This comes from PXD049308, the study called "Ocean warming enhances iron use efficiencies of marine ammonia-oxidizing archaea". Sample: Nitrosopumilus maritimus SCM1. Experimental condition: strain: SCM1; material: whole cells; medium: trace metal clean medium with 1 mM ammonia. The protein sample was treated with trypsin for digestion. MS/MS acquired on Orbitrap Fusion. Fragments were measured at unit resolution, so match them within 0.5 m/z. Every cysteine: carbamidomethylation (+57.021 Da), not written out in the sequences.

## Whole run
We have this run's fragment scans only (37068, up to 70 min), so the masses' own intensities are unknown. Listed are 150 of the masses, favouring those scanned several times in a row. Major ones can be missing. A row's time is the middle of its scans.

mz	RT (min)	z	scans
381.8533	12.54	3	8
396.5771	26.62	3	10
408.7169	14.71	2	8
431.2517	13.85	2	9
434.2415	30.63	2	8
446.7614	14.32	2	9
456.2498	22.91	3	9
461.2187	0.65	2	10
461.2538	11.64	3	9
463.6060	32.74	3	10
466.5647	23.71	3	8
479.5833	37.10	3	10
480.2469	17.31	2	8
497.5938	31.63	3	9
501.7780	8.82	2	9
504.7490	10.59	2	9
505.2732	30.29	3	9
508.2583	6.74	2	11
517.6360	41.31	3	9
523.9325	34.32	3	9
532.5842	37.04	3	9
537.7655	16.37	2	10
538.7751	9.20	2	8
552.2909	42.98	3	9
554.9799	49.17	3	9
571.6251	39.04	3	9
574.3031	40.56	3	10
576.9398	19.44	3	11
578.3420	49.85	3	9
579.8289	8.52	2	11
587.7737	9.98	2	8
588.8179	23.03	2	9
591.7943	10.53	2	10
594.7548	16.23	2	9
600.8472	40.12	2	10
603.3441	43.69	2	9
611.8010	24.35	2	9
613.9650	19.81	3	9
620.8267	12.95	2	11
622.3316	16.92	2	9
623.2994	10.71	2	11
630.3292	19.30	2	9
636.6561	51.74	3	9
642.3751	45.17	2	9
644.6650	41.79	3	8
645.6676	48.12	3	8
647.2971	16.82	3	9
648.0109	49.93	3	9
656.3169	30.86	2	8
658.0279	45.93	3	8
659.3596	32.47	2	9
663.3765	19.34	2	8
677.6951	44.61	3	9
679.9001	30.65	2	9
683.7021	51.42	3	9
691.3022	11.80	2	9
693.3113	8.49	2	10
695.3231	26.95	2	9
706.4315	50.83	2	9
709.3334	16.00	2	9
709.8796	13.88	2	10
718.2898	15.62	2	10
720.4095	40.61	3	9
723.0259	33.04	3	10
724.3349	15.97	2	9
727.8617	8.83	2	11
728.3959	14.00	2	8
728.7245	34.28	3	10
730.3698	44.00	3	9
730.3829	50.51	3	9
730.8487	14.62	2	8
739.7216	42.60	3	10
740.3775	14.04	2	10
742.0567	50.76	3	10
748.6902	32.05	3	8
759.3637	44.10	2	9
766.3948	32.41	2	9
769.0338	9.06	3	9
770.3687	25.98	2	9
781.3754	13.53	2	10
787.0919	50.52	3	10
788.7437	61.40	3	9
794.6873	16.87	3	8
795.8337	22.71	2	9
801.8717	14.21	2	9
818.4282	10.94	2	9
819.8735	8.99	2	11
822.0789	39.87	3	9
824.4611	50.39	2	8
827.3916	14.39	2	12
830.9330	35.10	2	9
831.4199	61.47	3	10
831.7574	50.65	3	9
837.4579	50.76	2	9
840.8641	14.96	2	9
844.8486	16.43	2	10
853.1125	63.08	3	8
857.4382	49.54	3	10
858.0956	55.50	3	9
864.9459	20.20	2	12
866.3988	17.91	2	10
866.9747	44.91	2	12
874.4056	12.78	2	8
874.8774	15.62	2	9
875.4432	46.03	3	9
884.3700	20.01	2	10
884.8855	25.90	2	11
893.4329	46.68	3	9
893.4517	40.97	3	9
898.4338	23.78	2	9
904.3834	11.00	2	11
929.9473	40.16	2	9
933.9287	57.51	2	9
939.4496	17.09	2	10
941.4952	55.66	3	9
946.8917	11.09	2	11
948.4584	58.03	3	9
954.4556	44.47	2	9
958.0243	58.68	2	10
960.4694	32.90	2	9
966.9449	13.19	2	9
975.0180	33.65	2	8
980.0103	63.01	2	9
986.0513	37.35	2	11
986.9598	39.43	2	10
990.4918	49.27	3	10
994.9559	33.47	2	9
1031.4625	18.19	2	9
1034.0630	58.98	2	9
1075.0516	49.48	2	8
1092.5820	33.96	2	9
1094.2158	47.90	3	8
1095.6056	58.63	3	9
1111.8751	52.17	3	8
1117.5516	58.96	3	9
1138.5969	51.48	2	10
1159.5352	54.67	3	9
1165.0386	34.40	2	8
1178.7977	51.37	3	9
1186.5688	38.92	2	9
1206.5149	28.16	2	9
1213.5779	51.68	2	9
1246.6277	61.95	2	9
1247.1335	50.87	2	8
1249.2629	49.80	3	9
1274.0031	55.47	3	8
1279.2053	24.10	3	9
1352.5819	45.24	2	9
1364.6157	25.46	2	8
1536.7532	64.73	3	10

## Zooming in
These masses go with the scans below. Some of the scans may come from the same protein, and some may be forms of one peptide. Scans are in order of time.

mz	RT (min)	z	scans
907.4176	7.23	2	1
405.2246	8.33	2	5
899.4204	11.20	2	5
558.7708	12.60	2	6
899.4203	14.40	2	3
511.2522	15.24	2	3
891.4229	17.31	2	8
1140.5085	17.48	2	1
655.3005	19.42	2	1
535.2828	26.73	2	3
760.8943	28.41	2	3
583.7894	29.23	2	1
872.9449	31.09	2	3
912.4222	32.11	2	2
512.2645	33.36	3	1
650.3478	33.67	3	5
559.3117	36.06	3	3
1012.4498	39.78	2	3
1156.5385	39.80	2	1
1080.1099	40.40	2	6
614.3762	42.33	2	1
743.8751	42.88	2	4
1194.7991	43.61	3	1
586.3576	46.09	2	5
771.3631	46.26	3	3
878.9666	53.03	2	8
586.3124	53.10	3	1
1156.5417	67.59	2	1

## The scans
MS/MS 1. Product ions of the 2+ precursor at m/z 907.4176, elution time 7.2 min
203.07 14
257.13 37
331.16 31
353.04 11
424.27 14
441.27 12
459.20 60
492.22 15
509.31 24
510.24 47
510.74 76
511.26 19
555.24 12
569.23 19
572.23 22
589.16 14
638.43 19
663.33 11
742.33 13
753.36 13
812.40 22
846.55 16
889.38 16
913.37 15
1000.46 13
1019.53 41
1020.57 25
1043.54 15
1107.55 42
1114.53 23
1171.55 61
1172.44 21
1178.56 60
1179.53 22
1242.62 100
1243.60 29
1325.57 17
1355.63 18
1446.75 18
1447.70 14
Match: MAQQIAGNSTM(ox)GVQM(ox)SK - 0.99
Protein: Enoyl-CoA hydratase/isomerase (Nmar_1308, A9A2G5)
Peak labels: 203.07 -> b2+; 331.16 -> b3+; 441.27 -> b4-H2O+; 459.20 -> b4+; 492.22 -> y4-NH3+; 509.31 -> y4+; 555.24 -> b5-NH3+; 572.23 -> b5+; 742.33 -> y14++; 812.40 -> y7+; 913.37 -> y8+; 1000.46 -> y9+; 1114.53 -> y10+; 1171.55 -> y11+; 1172.44 -> y11+ iso1; 1178.56 -> a12+; 1242.62 -> y12+; 1243.60 -> y12+ iso1; 1355.63 -> y13+

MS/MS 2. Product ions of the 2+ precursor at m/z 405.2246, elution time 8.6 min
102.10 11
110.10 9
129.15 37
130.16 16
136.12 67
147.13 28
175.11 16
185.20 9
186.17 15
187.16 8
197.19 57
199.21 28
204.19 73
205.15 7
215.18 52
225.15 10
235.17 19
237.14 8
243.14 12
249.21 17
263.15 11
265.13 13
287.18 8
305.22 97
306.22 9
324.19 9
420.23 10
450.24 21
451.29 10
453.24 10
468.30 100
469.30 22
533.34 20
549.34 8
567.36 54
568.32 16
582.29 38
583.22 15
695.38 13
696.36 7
Match: ELVYTGK - 0.99
Protein: Enoyl-CoA hydratase/isomerase (Nmar_1308, A9A2G5)
Peak labels: 102.10 -> a1+; 129.15 -> y1-H2O+; 136.12 -> Y immonium; 147.13 -> y1+; 186.17 -> y2-H2O+; 204.19 -> y2+; 215.18 -> a2+; 225.15 -> b2-H2O+; 243.14 -> b2+; 287.18 -> y3-H2O+; 305.22 -> y3+; 324.19 -> b3-H2O+; 450.24 -> y4-H2O+; 468.30 -> y4+; 469.30 -> y4+ iso1; 549.34 -> y5-H2O+; 567.36 -> y5+; 568.32 -> y5+ iso1

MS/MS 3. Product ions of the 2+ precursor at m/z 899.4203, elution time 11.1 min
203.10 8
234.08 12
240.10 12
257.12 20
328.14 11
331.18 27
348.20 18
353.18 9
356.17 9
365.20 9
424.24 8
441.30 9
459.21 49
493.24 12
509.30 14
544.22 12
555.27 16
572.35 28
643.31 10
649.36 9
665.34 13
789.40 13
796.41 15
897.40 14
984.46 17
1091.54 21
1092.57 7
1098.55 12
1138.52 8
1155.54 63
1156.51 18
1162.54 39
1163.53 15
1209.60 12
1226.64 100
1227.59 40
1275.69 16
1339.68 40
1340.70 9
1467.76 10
Relative to scan 1, the neutral mass is about 15.99 Da lighter. Recurring here: scan 1's b2+, b3+, b4+ and b5+. Moved by the same mass: scan 1's y4+ to 493.24, y7+ to 796.41, y8+ to 897.40, y9+ to 984.46, y10+ to 1098.55.
Match: MAQQIAGNSTM(ox)GVQMSK - 0.85; or MAQQIAGNSTMGVQM(ox)SK - 0.10
Too few site-determining ions to place the modification firmly.
Protein: Enoyl-CoA hydratase/isomerase (Nmar_1308, A9A2G5)
Peak labels, assuming the first: 203.10 -> b2+; 234.08 -> y2+; 331.18 -> b3+; 348.20 -> y3-NH3+; 365.20 -> y3+; 441.30 -> b4-H2O+; 459.21 -> b4+; 493.24 -> y4+; 544.22 -> a5+; 555.27 -> b5-NH3+; 572.35 -> b5+; 643.31 -> b6+; 649.36 -> y6+; 789.40 -> y15-H2O++; 796.41 -> y7+; 897.40 -> y8+; 984.46 -> y9+; 1098.55 -> y10+; 1138.52 -> y11-NH3+; 1155.54 -> y11+; 1156.51 -> y11+ iso1; 1209.60 -> y12-NH3+; 1226.64 -> y12+; 1227.59 -> y12+ iso1; 1339.68 -> y13+; 1340.70 -> y13+ iso1; 1467.76 -> y14+

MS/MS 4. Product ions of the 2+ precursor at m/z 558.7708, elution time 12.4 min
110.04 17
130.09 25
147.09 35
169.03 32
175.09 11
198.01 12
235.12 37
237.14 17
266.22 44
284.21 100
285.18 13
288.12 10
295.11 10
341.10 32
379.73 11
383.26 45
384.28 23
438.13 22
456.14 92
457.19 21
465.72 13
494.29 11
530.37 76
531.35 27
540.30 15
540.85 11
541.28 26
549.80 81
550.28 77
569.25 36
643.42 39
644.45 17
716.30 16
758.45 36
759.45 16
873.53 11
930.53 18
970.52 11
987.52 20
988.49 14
Match: EGGDDLFVHK - 0.99
Protein: Cold-shock DNA-binding domain protein (Nmar_0527, A9A210)
Peak labels: 110.04 -> H immonium; 130.09 -> y1-NH3+; 147.09 -> y1+; 169.03 -> b2-H2O+; 266.22 -> y2-H2O+; 284.21 -> y2+; 341.10 -> b4-H2O+; 379.73 -> y6++; 383.26 -> y3+; 456.14 -> b5-H2O+; 457.19 -> b5-H2O+ iso1; 465.72 -> y8++; 494.29 -> y9++; 530.37 -> y4+; 531.35 -> y4+ iso1; 549.80 -> prec-H2O++; 569.25 -> b6-H2O+; 643.42 -> y5+; 644.45 -> y5+ iso1; 716.30 -> b7-H2O+; 758.45 -> y6+; 759.45 -> y6+ iso1; 873.53 -> y7+; 930.53 -> y8+; 970.52 -> b9+ or y9-NH3+; 987.52 -> y9+; 988.49 -> y9+ iso1

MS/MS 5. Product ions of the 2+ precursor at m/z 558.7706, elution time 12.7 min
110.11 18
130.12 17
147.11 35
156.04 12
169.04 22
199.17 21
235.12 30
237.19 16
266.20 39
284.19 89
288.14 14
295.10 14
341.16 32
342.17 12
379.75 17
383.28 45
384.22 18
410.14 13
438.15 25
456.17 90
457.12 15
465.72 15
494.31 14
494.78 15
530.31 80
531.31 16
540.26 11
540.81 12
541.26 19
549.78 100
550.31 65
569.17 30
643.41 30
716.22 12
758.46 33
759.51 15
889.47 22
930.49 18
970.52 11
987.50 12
The same precursor as scan 4 and at about the same time. The peaks in common include scan 4's y4+, y5+, y6+, y6++, y8+, y8++, y9+ and y9++.
Match: EGGDDLFVHK - 0.99
Protein: Cold-shock DNA-binding domain protein (Nmar_0527, A9A210)
Peak labels: 110.11 -> H immonium; 130.12 -> y1-NH3+; 147.11 -> y1+; 169.04 -> b2-H2O+; 266.20 -> y2-H2O+; 284.19 -> y2+; 341.16 -> b4-H2O+; 379.75 -> y6++; 383.28 -> y3+; 456.17 -> b5-H2O+; 457.12 -> b5-H2O+ iso1; 465.72 -> y8++; 494.31 -> y9++; 530.31 -> y4+; 531.31 -> y4+ iso1; 549.78 -> prec-H2O++; 569.17 -> b6-H2O+; 643.41 -> y5+; 716.22 -> b7-H2O+; 758.46 -> y6+; 759.51 -> y6+ iso1; 930.49 -> y8+; 970.52 -> b9+ or y9-NH3+; 987.50 -> y9+

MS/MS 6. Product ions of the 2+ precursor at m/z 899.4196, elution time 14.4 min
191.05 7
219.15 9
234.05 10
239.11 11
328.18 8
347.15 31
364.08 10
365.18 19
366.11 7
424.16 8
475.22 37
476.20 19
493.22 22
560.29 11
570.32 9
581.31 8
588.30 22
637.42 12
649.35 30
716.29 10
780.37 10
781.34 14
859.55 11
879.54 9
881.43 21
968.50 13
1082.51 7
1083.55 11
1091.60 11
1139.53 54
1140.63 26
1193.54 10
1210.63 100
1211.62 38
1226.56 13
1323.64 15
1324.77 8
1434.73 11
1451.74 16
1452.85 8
The same precursor as scan 3, but 3 min later. A modification may sit on another residue here, which would move the fragments between the two sites. The peaks in common include scan 3's y2+, y3+, y4+ and y6+.
Match: M(ox)AQQIAGNSTMGVQMSK - 0.99
Protein: Enoyl-CoA hydratase/isomerase (Nmar_1308, A9A2G5)
Peak labels: 191.05 -> a2+; 219.15 -> b2+; 234.05 -> y2+; 347.15 -> b3+; 365.18 -> y3+; 475.22 -> b4+; 493.22 -> y4+; 560.29 -> a5+; 570.32 -> b5-H2O+; 588.30 -> b5+; 649.35 -> y6+; 716.29 -> b7+; 780.37 -> y7+; 881.43 -> y8+; 968.50 -> y9+; 1082.51 -> y10+; 1139.53 -> y11+; 1140.63 -> y11+ iso1; 1193.54 -> y12-NH3+; 1210.63 -> y12+; 1211.62 -> y12+ iso1; 1323.64 -> y13+; 1324.77 -> y13+ iso1; 1434.73 -> y14-NH3+; 1451.74 -> y14+; 1452.85 -> y14+ iso1

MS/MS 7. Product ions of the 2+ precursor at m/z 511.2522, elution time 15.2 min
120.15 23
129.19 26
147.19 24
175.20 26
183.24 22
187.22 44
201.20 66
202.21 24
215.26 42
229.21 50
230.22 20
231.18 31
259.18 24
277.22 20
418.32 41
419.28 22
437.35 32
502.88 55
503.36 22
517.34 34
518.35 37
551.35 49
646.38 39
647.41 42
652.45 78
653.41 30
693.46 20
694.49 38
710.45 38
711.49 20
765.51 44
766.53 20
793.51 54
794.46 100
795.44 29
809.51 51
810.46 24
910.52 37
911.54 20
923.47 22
Match: VEFEVGEGR - 0.99
Protein: Cold-shock DNA-binding domain protein (Nmar_0527, A9A210)
Peak labels: 120.15 -> F immonium; 175.20 -> y1+; 201.20 -> a2+; 229.21 -> b2+; 259.18 -> y5++; 418.32 -> y4+; 517.34 -> y5+; 646.38 -> y6+; 793.51 -> y7+

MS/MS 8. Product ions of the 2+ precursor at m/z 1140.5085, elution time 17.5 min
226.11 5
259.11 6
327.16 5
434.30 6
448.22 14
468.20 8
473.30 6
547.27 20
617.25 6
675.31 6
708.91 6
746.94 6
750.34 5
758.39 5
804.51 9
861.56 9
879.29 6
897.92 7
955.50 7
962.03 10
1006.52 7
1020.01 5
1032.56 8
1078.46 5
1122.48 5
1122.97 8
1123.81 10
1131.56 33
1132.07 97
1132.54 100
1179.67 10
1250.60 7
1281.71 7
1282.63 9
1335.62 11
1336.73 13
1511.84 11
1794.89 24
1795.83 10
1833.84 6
Match: QNDKPEGTCAFEVQEVGEDK - 0.90
Protein: Glycoside hydrolase family 42 N-terminal domain-containing protein (Nmar_1626, A9A644)
Peak labels: 226.11 -> b2-NH3+; 448.22 -> y4+; 468.20 -> b4-H2O+; 547.27 -> y5+; 804.51 -> y7+; 897.92 -> y16++; 962.03 -> y17++; 1032.56 -> y9+; 1131.56 -> prec-H2O++; 1179.67 -> y10+; 1250.60 -> y11+; 1511.84 -> y13+; 1794.89 -> y16+; 1795.83 -> y16+ iso1

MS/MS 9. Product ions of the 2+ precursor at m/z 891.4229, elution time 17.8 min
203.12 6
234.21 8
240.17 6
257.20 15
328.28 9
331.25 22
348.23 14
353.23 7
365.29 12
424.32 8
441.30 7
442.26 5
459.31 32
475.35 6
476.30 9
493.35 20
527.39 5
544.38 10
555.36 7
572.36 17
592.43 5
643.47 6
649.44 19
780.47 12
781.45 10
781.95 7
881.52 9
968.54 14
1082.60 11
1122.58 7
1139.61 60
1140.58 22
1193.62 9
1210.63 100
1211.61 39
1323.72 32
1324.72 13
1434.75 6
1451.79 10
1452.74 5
Relative to scan 6, this peptide measures about 15.99 Da lighter. The peaks in common include scan 6's y7+, y8+, y9+, y10+, y11+, y12+, y13+ and y14+. Moved by the same mass: that scan's b2+ to 203.12, b3+ to 331.25, b4+ to 459.31, b5+ to 572.36.
Match: MAQQIAGNSTMGVQMSK - 0.99
Protein: Enoyl-CoA hydratase/isomerase (Nmar_1308, A9A2G5)
Peak labels: 203.12 -> b2+; 234.21 -> y2+; 331.25 -> b3+; 348.23 -> y3-NH3+; 365.29 -> y3+; 441.30 -> b4-H2O+; 459.31 -> b4+; 475.35 -> y4-H2O+; 476.30 -> y4-NH3+; 493.35 -> y4+; 544.38 -> a5+; 555.36 -> b5-NH3+; 572.36 -> b5+; 592.43 -> y5+; 643.47 -> b6+; 649.44 -> y6+; 780.47 -> y7+; 881.52 -> y8+; 968.54 -> y9+; 1082.60 -> y10+; 1122.58 -> y11-NH3+; 1139.61 -> y11+; 1140.58 -> y11+ iso1; 1193.62 -> y12-NH3+; 1210.63 -> y12+; 1211.61 -> y12+ iso1; 1323.72 -> y13+; 1324.72 -> y13+ iso1; 1434.75 -> y14-NH3+; 1451.79 -> y14+; 1452.74 -> y14+ iso1

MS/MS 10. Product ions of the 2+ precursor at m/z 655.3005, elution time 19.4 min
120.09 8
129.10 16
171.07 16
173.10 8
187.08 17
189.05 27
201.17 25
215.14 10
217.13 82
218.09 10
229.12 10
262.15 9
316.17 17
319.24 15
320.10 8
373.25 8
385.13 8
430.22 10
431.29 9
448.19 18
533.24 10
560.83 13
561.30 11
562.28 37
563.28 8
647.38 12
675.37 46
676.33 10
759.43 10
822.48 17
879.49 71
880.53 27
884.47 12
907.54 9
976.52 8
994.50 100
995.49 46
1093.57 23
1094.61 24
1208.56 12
Match: TDVDGFINEGDK - 0.99
Protein: Cold-shock DNA-binding domain protein (Nmar_0527, A9A210)
Peak labels: 120.09 -> F immonium; 129.10 -> y1-H2O+; 189.05 -> a2+; 217.13 -> b2+; 262.15 -> y2+; 316.17 -> b3+; 319.24 -> y3+; 430.22 -> y4-H2O+; 448.19 -> y4+; 562.28 -> y5+; 563.28 -> y5+ iso1; 675.37 -> y6+; 676.33 -> y6+ iso1; 822.48 -> y7+; 879.49 -> y8+; 880.53 -> y8+ iso1; 976.52 -> y9-H2O+; 994.50 -> y9+; 995.49 -> y9+ iso1; 1093.57 -> y10+; 1208.56 -> y11+

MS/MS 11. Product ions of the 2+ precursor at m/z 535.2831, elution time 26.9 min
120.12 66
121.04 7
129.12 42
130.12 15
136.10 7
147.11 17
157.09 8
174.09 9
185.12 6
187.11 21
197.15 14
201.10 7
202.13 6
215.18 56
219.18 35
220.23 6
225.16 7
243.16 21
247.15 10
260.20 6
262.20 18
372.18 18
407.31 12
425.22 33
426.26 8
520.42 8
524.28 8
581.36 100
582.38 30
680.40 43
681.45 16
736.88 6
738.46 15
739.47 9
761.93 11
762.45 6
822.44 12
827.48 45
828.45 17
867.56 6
Match: ELFVGVYDK - 0.99
Protein: Glycoside hydrolase family 42 N-terminal domain-containing protein (Nmar_1626, A9A644)
Peak labels: 120.12 -> F immonium; 129.12 -> y1-H2O+; 136.10 -> Y immonium; 147.11 -> y1+; 215.18 -> a2+; 225.16 -> b2-H2O+; 243.16 -> b2+; 262.20 -> y2+; 372.18 -> b3-H2O+; 407.31 -> y3-H2O+; 425.22 -> y3+; 426.26 -> y3+ iso1; 524.28 -> y4+; 581.36 -> y5+; 582.38 -> y5+ iso1; 680.40 -> y6+; 681.45 -> y6+ iso1; 827.48 -> y7+; 828.45 -> y7+ iso1

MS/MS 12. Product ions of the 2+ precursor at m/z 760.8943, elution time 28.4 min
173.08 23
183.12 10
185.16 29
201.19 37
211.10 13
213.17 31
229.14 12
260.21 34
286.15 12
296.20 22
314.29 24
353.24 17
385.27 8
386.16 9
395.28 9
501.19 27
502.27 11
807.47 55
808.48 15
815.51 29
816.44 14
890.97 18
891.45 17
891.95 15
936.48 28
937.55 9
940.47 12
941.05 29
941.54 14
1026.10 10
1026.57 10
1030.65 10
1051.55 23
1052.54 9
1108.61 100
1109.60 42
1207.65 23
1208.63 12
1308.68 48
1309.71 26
Match: VITVGDEPVAAMYR - 0.99
Protein: Lysine biosynthesis enzyme LysX (Nmar_1288, A9A1K5)
Peak labels: 185.16 -> a2+; 213.17 -> b2+; 286.15 -> a3+; 296.20 -> b3-H2O+; 314.29 -> b3+; 385.27 -> a4+; 395.28 -> b4-H2O+; 807.47 -> y7+; 808.48 -> y7+ iso1; 936.48 -> y8+; 937.55 -> y8+ iso1; 1051.55 -> y9+; 1108.61 -> y10+; 1109.60 -> y10+ iso1; 1207.65 -> y11+; 1208.63 -> y11+ iso1; 1308.68 -> y12+; 1309.71 -> y12+ iso1

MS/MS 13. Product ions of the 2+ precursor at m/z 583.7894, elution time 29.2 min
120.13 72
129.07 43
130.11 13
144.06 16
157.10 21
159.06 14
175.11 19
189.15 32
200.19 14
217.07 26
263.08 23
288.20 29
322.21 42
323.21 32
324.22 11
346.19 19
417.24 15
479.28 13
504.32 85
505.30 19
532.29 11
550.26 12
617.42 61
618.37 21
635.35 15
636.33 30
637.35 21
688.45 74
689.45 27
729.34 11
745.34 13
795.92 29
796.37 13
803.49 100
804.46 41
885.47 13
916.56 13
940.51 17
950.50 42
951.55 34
Match: DTFDAISEIR - 0.99
Protein: Lysine biosynthesis enzyme LysX (Nmar_1288, A9A1K5)
Peak labels: 120.13 -> F immonium; 157.10 -> y1-H2O+; 175.11 -> y1+; 189.15 -> a2+; 217.07 -> b2+; 288.20 -> y2+; 346.19 -> b3-H2O+; 417.24 -> y3+; 479.28 -> b4+; 504.32 -> y4+; 505.30 -> y4+ iso1; 532.29 -> b5-H2O+; 550.26 -> b5+; 617.42 -> y5+; 618.37 -> y5+ iso1; 635.35 -> a6+; 688.45 -> y6+; 689.45 -> y6+ iso1; 803.49 -> y7+; 804.46 -> y7+ iso1; 950.50 -> y8+

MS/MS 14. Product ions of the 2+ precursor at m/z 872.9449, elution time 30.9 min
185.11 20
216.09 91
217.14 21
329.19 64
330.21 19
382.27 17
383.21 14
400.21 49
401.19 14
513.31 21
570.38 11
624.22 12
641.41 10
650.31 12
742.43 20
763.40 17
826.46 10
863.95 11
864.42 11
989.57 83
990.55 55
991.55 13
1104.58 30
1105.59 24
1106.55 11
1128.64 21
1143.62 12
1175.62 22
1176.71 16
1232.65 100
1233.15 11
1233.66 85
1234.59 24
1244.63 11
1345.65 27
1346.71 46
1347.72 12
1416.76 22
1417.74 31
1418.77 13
Match: TNIALGADPELCEITK - 0.99
Protein: Lysine biosynthesis enzyme LysX (Nmar_1288, A9A1K5)
Peak labels: 216.09 -> b2+; 329.19 -> b3+; 382.27 -> b4-H2O+; 400.21 -> b4+; 401.19 -> b4+ iso1; 513.31 -> b5+; 570.38 -> b6+; 624.22 -> b7-NH3+; 641.41 -> b7+; 650.31 -> y5+; 763.40 -> y6+; 863.95 -> prec-H2O++; 989.57 -> y8+; 990.55 -> y8+ iso1; 1104.58 -> y9+; 1105.59 -> y9+ iso1; 1175.62 -> y10+; 1176.71 -> y10+ iso1; 1232.65 -> y11+; 1345.65 -> y12+; 1416.76 -> y13+

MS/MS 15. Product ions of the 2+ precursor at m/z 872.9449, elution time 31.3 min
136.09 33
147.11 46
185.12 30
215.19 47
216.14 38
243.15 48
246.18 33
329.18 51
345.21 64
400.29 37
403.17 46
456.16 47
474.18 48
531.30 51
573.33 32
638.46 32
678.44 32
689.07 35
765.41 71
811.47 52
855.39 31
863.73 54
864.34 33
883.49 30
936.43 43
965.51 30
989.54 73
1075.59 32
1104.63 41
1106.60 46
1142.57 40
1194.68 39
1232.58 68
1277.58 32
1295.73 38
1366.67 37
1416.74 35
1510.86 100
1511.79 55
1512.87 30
Same precursor as scan 14 and at about the same time. Shared peaks include that scan's b3+, b4+, y8+, y9+, y11+ and y13+.
Match: TNIALGADPELCEITK - 0.90
Protein: Lysine biosynthesis enzyme LysX (Nmar_1288, A9A1K5)
Peak labels: 147.11 -> y1+; 329.18 -> b3+; 400.29 -> b4+; 765.41 -> y14++; 863.73 -> prec-H2O++; 965.51 -> b10-NH3+; 989.54 -> y8+; 1104.63 -> y9+; 1232.58 -> y11+; 1366.67 -> b13-H2O+; 1416.74 -> y13+

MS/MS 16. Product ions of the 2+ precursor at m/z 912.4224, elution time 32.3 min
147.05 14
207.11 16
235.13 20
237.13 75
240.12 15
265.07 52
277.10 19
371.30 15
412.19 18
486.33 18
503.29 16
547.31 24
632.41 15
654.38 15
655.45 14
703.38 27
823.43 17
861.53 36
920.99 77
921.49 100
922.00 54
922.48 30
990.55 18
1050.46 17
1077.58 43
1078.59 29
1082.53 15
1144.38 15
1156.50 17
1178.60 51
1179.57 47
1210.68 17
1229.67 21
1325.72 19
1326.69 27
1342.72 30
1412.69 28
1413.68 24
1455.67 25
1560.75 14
Match: TYFSFTSESAAENLEK - 0.99
Protein: Lysine biosynthesis enzyme LysX (Nmar_1288, A9A1K5)
Peak labels: 147.05 -> y1+; 237.13 -> a2+; 265.07 -> b2+; 371.30 -> y3-H2O+; 412.19 -> b3+; 486.33 -> y4-NH3+; 503.29 -> y4+; 632.41 -> y5+; 654.38 -> y12-H2O++; 703.38 -> y6+; 861.53 -> y8+; 990.55 -> y9+; 1050.46 -> b9+; 1077.58 -> y10+; 1078.59 -> y10+ iso1; 1178.60 -> y11+; 1179.57 -> y11+ iso1; 1325.72 -> y12+; 1412.69 -> y13+; 1413.68 -> y13+ iso1

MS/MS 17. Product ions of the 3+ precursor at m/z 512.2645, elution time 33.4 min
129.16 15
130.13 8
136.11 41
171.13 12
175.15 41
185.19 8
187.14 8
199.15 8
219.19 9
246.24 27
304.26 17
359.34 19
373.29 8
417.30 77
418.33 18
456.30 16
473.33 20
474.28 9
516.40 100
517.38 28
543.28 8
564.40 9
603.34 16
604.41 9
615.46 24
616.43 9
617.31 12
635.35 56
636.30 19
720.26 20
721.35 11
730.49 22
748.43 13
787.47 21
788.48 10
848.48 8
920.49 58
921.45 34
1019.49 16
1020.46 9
Match: KEDFDLGDVVLER - 0.99
Protein: Lysine biosynthesis enzyme LysX (Nmar_1288, A9A1K5)
Peak labels: 175.15 -> y1+; 187.14 -> b3++; 304.26 -> y2+; 373.29 -> b3+; 417.30 -> y3+; 418.33 -> y3+ iso1; 516.40 -> y4+; 517.38 -> y4+ iso1; 615.46 -> y5+; 617.31 -> b5-H2O+; 635.35 -> b5+; 636.30 -> b5+ iso1; 730.49 -> y6+; 748.43 -> b6+; 787.47 -> y7+; 788.48 -> y7+ iso1; 920.49 -> b8+; 921.45 -> b8+ iso1; 1019.49 -> b9+; 1020.46 -> b9+ iso1

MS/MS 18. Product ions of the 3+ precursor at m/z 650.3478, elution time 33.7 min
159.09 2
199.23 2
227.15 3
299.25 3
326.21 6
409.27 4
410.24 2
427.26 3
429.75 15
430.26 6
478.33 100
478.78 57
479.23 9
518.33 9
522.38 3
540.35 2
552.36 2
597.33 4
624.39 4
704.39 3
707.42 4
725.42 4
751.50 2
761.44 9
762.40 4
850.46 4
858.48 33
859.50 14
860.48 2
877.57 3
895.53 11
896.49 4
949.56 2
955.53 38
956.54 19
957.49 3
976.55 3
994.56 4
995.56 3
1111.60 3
Match: LGQPEVTIGVPPGWGGTQR - 0.99
Protein: Enoyl-CoA hydratase/isomerase (Nmar_1308, A9A2G5)
Peak labels: 159.09 -> W immonium; 299.25 -> b3+; 429.75 -> y8++; 478.33 -> y9++; 518.33 -> y5+; 624.39 -> b6+; 704.39 -> y6+; 725.42 -> b7+; 761.44 -> y7+; 762.40 -> y7+ iso1; 858.48 -> y8+; 859.50 -> y8+ iso1; 877.57 -> b9-H2O+; 895.53 -> b9+; 896.49 -> b9+ iso1; 955.53 -> y9+; 956.54 -> y9+ iso1; 976.55 -> b10-H2O+; 994.56 -> b10+; 995.56 -> b10+ iso1; 1111.60 -> y11+

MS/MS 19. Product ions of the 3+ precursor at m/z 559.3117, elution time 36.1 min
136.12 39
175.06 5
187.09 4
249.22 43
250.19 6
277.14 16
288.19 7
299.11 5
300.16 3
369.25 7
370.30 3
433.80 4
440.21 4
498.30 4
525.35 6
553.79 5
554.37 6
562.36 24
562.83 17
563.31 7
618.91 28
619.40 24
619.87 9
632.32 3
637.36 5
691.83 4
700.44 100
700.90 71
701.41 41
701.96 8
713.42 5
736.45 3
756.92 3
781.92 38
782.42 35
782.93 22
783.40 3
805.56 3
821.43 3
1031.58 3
Match: IYYLQELVERPPR - 0.99
Protein: Lysine biosynthesis enzyme LysX (Nmar_1288, A9A1K5)
Peak labels: 136.12 -> Y immonium; 175.06 -> y1+; 249.22 -> a2+; 277.14 -> b2+; 369.25 -> y3+; 433.80 -> y7++; 440.21 -> b3+; 498.30 -> y8++; 525.35 -> y4+; 562.36 -> y9++; 618.91 -> y10++; 637.36 -> y5-NH3+; 700.44 -> y11++; 736.45 -> y6-NH3+; 781.92 -> y12++

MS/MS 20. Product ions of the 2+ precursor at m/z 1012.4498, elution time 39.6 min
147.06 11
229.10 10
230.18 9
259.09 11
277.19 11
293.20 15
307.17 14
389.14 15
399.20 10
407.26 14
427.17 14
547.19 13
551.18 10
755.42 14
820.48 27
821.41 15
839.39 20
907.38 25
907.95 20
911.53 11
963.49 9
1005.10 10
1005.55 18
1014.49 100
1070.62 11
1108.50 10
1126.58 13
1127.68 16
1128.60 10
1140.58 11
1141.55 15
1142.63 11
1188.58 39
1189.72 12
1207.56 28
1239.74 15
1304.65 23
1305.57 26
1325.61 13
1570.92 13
Match: EYNWQYSDALMSFNQK - 0.90
Protein: Glycoside hydrolase family 42 N-terminal domain-containing protein (Nmar_1626, A9A644)
Peak labels: 147.06 -> y1+; 293.20 -> b2+; 389.14 -> y3+ or b3-H2O+; 407.26 -> b3+; 1140.58 -> y10+

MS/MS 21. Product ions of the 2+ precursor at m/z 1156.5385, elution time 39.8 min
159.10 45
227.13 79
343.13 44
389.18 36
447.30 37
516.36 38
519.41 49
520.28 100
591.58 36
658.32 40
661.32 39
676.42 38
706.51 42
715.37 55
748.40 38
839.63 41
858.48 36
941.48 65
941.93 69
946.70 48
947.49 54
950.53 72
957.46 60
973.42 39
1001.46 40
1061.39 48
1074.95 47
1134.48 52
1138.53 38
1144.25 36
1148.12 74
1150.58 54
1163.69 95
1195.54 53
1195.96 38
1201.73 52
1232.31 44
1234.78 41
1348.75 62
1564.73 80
Match: TDVDGFINEGDKVEFEVGEGR - 0.90
Protein: Cold-shock DNA-binding domain protein (Nmar_0527, A9A210)
Peak labels: 661.32 -> y12++; 748.40 -> b7+; 839.63 -> y15++; 941.48 -> y17++; 973.42 -> b9-H2O+; 1564.73 -> y14+

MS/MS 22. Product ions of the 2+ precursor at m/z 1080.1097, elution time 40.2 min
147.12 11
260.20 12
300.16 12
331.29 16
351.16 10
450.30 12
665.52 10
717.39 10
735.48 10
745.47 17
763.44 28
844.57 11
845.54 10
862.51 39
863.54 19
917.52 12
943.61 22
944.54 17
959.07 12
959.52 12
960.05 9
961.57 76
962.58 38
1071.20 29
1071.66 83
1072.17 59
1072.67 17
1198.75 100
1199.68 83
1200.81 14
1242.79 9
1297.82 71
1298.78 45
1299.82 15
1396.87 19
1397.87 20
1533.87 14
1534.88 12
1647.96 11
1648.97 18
Match: EIGLVNHVVPLASLQEEALK - 0.99
Protein: Enoyl-CoA hydratase/isomerase (Nmar_1308, A9A2G5)
Peak labels: 147.12 -> y1+; 260.20 -> y2+; 300.16 -> b3+; 331.29 -> y3+; 665.52 -> b13++; 717.39 -> y6+; 735.48 -> a7+; 745.47 -> b7-H2O+; 763.44 -> b7+; 844.57 -> b8-H2O+; 862.51 -> b8+; 863.54 -> b8+ iso1; 917.52 -> y8+; 943.61 -> b9-H2O+; 959.07 -> y18++; 961.57 -> b9+; 962.58 -> b9+ iso1; 1071.20 -> prec-H2O++; 1198.75 -> y11+; 1199.68 -> y11+ iso1; 1242.79 -> b12+; 1297.82 -> y12+; 1298.78 -> y12+ iso1; 1396.87 -> y13+; 1397.87 -> y13+ iso1; 1533.87 -> y14+; 1534.88 -> y14+ iso1; 1647.96 -> y15+

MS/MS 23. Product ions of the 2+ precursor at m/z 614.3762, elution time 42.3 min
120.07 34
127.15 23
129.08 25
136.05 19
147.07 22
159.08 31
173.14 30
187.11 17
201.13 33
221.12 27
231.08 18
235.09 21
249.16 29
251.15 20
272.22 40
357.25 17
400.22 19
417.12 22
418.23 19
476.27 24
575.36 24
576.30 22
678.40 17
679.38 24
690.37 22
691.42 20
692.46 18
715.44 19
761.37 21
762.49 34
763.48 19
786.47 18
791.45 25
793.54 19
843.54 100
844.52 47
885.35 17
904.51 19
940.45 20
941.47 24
Match: TGLIGASILGLGR - 0.90
Protein: Phosphate transport system permease protein (Nmar_0481, A9A191)
Peak labels: 159.08 -> b2+; 272.22 -> b3+; 357.25 -> a4+; 715.44 -> y7+; 786.47 -> y8+; 843.54 -> y9+; 844.52 -> y9+ iso1

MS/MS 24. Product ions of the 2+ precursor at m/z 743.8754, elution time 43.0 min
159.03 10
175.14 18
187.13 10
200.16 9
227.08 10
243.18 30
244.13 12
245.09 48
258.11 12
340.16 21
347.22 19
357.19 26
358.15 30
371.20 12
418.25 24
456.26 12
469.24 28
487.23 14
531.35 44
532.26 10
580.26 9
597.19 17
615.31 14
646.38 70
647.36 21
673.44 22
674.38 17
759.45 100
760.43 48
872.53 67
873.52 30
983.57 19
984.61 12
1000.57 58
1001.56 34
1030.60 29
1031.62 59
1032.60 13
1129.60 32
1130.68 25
Match: EDLEQIIDLAGDR - 0.99
Protein: Glycoside hydrolase family 42 N-terminal domain-containing protein (Nmar_1626, A9A644)
Peak labels: 175.14 -> y1+; 227.08 -> b2-H2O+; 245.09 -> b2+; 340.16 -> b3-H2O+; 347.22 -> y3+; 358.15 -> b3+; 371.20 -> y7-H2O++; 418.25 -> y4+; 469.24 -> b4-H2O+; 487.23 -> b4+; 531.35 -> y5+; 532.26 -> y5+ iso1; 597.19 -> b5-H2O+; 615.31 -> b5+; 646.38 -> y6+; 647.36 -> y6+ iso1; 759.45 -> y7+; 760.43 -> y7+ iso1; 872.53 -> y8+; 873.52 -> y8+ iso1; 983.57 -> y9-NH3+; 984.61 -> y9-NH3+ iso1; 1000.57 -> y9+; 1001.56 -> y9+ iso1; 1129.60 -> y10+; 1130.68 -> y10+ iso1

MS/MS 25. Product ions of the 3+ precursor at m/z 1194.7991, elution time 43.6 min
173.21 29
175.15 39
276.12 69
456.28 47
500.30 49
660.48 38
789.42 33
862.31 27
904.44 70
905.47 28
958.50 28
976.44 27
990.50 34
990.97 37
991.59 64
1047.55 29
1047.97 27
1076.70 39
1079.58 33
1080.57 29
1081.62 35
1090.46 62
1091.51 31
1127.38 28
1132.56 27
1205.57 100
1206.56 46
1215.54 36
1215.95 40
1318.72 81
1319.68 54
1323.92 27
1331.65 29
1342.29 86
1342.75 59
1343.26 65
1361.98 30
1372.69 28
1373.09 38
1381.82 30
Match: no confident match

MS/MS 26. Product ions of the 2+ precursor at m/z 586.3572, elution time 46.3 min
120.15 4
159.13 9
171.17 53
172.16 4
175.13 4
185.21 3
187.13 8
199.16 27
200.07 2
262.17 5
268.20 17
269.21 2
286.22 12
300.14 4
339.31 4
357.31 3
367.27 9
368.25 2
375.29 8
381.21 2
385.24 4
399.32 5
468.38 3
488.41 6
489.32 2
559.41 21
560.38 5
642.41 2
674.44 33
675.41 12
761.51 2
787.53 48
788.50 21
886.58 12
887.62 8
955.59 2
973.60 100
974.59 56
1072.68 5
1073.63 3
Match: VVSVLDAILSR - 0.99
Protein: Glycoside hydrolase family 42 N-terminal domain-containing protein (Nmar_1626, A9A644)
Peak labels: 171.17 -> a2+; 175.13 -> y1+; 199.16 -> b2+; 262.17 -> y2+; 268.20 -> b3-H2O+; 286.22 -> b3+; 367.27 -> b4-H2O+; 375.29 -> y3+; 385.24 -> b4+; 488.41 -> y4+; 489.32 -> y4+ iso1; 559.41 -> y5+; 560.38 -> y5+ iso1; 674.44 -> y6+; 675.41 -> y6+ iso1; 787.53 -> y7+; 788.50 -> y7+ iso1; 886.58 -> y8+; 887.62 -> y8+ iso1; 955.59 -> y9-H2O+; 973.60 -> y9+; 974.59 -> y9+ iso1; 1072.68 -> y10+; 1073.63 -> y10+ iso1

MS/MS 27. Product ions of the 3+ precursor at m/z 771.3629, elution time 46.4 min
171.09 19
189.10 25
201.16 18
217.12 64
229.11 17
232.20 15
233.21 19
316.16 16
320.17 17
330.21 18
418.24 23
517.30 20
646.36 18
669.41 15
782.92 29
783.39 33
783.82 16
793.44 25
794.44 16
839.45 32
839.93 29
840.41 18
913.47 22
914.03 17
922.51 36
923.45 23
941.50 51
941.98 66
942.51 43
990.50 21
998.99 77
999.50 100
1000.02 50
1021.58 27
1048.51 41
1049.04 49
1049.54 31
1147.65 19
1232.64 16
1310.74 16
Against scan 7, the neutral mass is about 1290.58 Da heavier. Shared peaks include scan 7's y4+, y5+, y6+ and y7+.
Match: TDVDGFINEGDKVEFEVGEGR - 0.99
Protein: Cold-shock DNA-binding domain protein (Nmar_0527, A9A210)
Peak labels: 189.10 -> a2+; 217.12 -> b2+; 232.20 -> y2+; 316.16 -> b3+; 418.24 -> y4+; 517.30 -> y5+; 646.36 -> y6+; 782.92 -> y14++; 793.44 -> y7+; 794.44 -> y7+ iso1; 839.45 -> y15++; 922.51 -> y8+; 923.45 -> y8+ iso1; 941.50 -> y17++; 998.99 -> y18++; 1021.58 -> y9+; 1048.51 -> b10+ or y19++

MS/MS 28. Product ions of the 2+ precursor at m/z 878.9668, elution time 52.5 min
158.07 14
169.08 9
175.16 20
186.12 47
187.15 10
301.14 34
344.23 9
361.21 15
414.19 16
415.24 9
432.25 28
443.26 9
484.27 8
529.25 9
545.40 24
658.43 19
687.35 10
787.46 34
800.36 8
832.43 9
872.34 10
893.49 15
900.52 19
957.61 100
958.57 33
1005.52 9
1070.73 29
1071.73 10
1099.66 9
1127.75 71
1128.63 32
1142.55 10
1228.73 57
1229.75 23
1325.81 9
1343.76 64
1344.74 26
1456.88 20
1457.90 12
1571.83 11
Match: NADLDTGLGLEILAWR - 0.99
Protein: Enoyl-CoA hydratase/isomerase (Nmar_1308, A9A2G5)
Peak labels: 158.07 -> a2+ or y1-NH3+; 169.08 -> b2-NH3+; 175.16 -> y1+; 186.12 -> b2+; 301.14 -> b3+; 344.23 -> y2-NH3+; 361.21 -> y2+; 414.19 -> b4+; 432.25 -> y3+; 529.25 -> b5+; 545.40 -> y4+; 658.43 -> y5+; 687.35 -> b7+; 787.46 -> y6+; 800.36 -> b8+; 900.52 -> y7+; 957.61 -> y8+; 958.57 -> y8+ iso1; 1070.73 -> y9+; 1071.73 -> y9+ iso1; 1099.66 -> b11+; 1127.75 -> y10+; 1128.63 -> y10+ iso1; 1228.73 -> y11+; 1229.75 -> y11+ iso1; 1325.81 -> b13+; 1343.76 -> y12+; 1344.74 -> y12+ iso1; 1456.88 -> y13+; 1457.90 -> y13+ iso1; 1571.83 -> y14+

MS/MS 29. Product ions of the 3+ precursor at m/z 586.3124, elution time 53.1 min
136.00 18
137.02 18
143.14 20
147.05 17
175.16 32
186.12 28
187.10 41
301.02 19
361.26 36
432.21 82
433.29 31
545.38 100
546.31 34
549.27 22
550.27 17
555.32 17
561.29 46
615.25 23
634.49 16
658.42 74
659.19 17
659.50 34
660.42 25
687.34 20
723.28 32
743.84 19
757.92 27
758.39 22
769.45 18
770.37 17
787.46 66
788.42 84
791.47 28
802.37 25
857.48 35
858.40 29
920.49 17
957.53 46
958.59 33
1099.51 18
Same neutral mass as scan 28, in a different charge state. The peaks in common include that scan's b11+, y1+, y2+, y3+, y4+, y5+, y6+ and y8+.
Match: NADLDTGLGLEILAWR - 0.99
Protein: Enoyl-CoA hydratase/isomerase (Nmar_1308, A9A2G5)
Peak labels: 175.16 -> y1+; 186.12 -> b2+; 301.02 -> b3+; 361.26 -> y2+; 432.21 -> y3+; 433.29 -> y3+ iso1; 545.38 -> y4+; 546.31 -> y4+ iso1; 555.32 -> y10-H2O++; 615.25 -> y11++; 658.42 -> y5+; 687.34 -> b7+; 769.45 -> y6-H2O+; 787.46 -> y6+; 857.48 -> b9+; 957.53 -> y8+; 958.59 -> y8+ iso1; 1099.51 -> b11+

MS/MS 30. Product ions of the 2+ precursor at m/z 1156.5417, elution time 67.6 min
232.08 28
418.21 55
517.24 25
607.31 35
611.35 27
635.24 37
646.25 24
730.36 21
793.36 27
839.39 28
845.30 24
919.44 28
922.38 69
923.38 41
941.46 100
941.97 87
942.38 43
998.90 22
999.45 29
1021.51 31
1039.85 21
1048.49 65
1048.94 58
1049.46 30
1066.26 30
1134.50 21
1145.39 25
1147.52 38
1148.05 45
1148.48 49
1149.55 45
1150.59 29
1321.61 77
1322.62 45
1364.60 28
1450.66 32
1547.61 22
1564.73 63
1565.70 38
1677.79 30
The same neutral mass as scan 27, in a different charge state, but 21 min later. The peaks in common include that scan's y5+, y6+, y7+, y8+, y9+, y15++, y17++ and y18++.
Match: TDVDGFINEGDKVEFEVGEGR - 0.99
Protein: Cold-shock DNA-binding domain protein (Nmar_0527, A9A210)
Peak labels: 232.08 -> y2+; 418.21 -> y4+; 517.24 -> y5+; 635.24 -> b6+; 646.25 -> y6+; 730.36 -> b7-H2O+; 793.36 -> y7+; 839.39 -> y15++; 845.30 -> b8-NH3+; 922.38 -> y8+; 923.38 -> y8+ iso1; 941.46 -> y17++; 999.45 -> y18++; 1021.51 -> y9+; 1048.94 -> y19++; 1145.39 -> b11-H2O+; 1147.52 -> prec-H2O++; 1148.48 -> prec-NH3++; 1149.55 -> y10+; 1150.59 -> y10+ iso1; 1321.61 -> y12+; 1322.62 -> y12+ iso1; 1450.66 -> y13+; 1547.61 -> y14-NH3+; 1564.73 -> y14+; 1565.70 -> y14+ iso1; 1677.79 -> y15+

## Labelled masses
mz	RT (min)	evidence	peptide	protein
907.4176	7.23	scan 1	MAQQIAGNSTM(ox)GVQM(ox)SK	Enoyl-CoA hydratase/isomerase (A9A2G5)
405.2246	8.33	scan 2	ELVYTGK	Enoyl-CoA hydratase/isomerase (A9A2G5)
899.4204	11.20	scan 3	MAQQIAGNSTM(ox)GVQMSK (site uncertain)	Enoyl-CoA hydratase/isomerase (A9A2G5)
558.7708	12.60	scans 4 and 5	EGGDDLFVHK	Cold-shock DNA-binding domain protein (A9A210)
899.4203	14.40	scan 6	M(ox)AQQIAGNSTMGVQMSK	Enoyl-CoA hydratase/isomerase (A9A2G5)
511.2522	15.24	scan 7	VEFEVGEGR	Cold-shock DNA-binding domain protein (A9A210)
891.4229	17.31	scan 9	MAQQIAGNSTMGVQMSK	Enoyl-CoA hydratase/isomerase (A9A2G5)
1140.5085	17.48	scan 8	QNDKPEGTCAFEVQEVGEDK	Glycoside hydrolase family 42 N-terminal domain-containing protein (A9A644)
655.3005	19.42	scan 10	TDVDGFINEGDK	Cold-shock DNA-binding domain protein (A9A210)
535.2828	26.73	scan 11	ELFVGVYDK	Glycoside hydrolase family 42 N-terminal domain-containing protein (A9A644)
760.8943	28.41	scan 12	VITVGDEPVAAMYR	Lysine biosynthesis enzyme LysX (A9A1K5)
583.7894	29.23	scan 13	DTFDAISEIR	Lysine biosynthesis enzyme LysX (A9A1K5)
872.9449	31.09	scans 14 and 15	TNIALGADPELCEITK	Lysine biosynthesis enzyme LysX (A9A1K5)
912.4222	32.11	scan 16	TYFSFTSESAAENLEK	Lysine biosynthesis enzyme LysX (A9A1K5)
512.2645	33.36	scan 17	KEDFDLGDVVLER	Lysine biosynthesis enzyme LysX (A9A1K5)
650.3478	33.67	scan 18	LGQPEVTIGVPPGWGGTQR	Enoyl-CoA hydratase/isomerase (A9A2G5)
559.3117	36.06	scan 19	IYYLQELVERPPR	Lysine biosynthesis enzyme LysX (A9A1K5)
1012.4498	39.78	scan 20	EYNWQYSDALMSFNQK	Glycoside hydrolase family 42 N-terminal domain-containing protein (A9A644)
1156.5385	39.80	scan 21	TDVDGFINEGDKVEFEVGEGR	Cold-shock DNA-binding domain protein (A9A210)
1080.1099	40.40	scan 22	EIGLVNHVVPLASLQEEALK	Enoyl-CoA hydratase/isomerase (A9A2G5)
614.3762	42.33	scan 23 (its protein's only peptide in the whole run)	TGLIGASILGLGR	Phosphate transport system permease protein (A9A191) (rests on one peptide)
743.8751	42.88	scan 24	EDLEQIIDLAGDR	Glycoside hydrolase family 42 N-terminal domain-containing protein (A9A644)
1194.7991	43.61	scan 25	unlabelled	-
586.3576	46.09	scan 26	VVSVLDAILSR	Glycoside hydrolase family 42 N-terminal domain-containing protein (A9A644)
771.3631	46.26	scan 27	TDVDGFINEGDKVEFEVGEGR	Cold-shock DNA-binding domain protein (A9A210)
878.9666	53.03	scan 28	NADLDTGLGLEILAWR	Enoyl-CoA hydratase/isomerase (A9A2G5)
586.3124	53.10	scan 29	NADLDTGLGLEILAWR	Enoyl-CoA hydratase/isomerase (A9A2G5)
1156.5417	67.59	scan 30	TDVDGFINEGDKVEFEVGEGR	Cold-shock DNA-binding domain protein (A9A210)

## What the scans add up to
- Scans 1, 2, 3, 6, 9, 18, 22, 28 and 29: 5 peptides of Enoyl-CoA hydratase/isomerase (Nmar_1308, A9A2G5). These scans cover residues 128-146, 158-164, 173-209 and 217-232 of its 253 residues.
- Scans 4, 5, 7, 10, 21, 27 and 30: 4 peptides of Cold-shock DNA-binding domain protein (Nmar_0527, A9A210). These scans cover residues 21-51 of its 63 residues.
- Scans 8, 11, 20, 24 and 26: 5 peptides of Glycoside hydrolase family 42 N-terminal domain-containing protein (Nmar_1626, A9A644). These scans cover residues 88-103, 140-150, 179-187, 246-258 and 306-325 of its 374 residues.
- Scans 12, 13, 14, 15, 16, 17 and 19: 6 peptides of Lysine biosynthesis enzyme LysX (Nmar_1288, A9A1K5). These scans cover residues 45-57, 108-123, 148-157, 167-179, 183-196 and 204-219 of its 285 residues.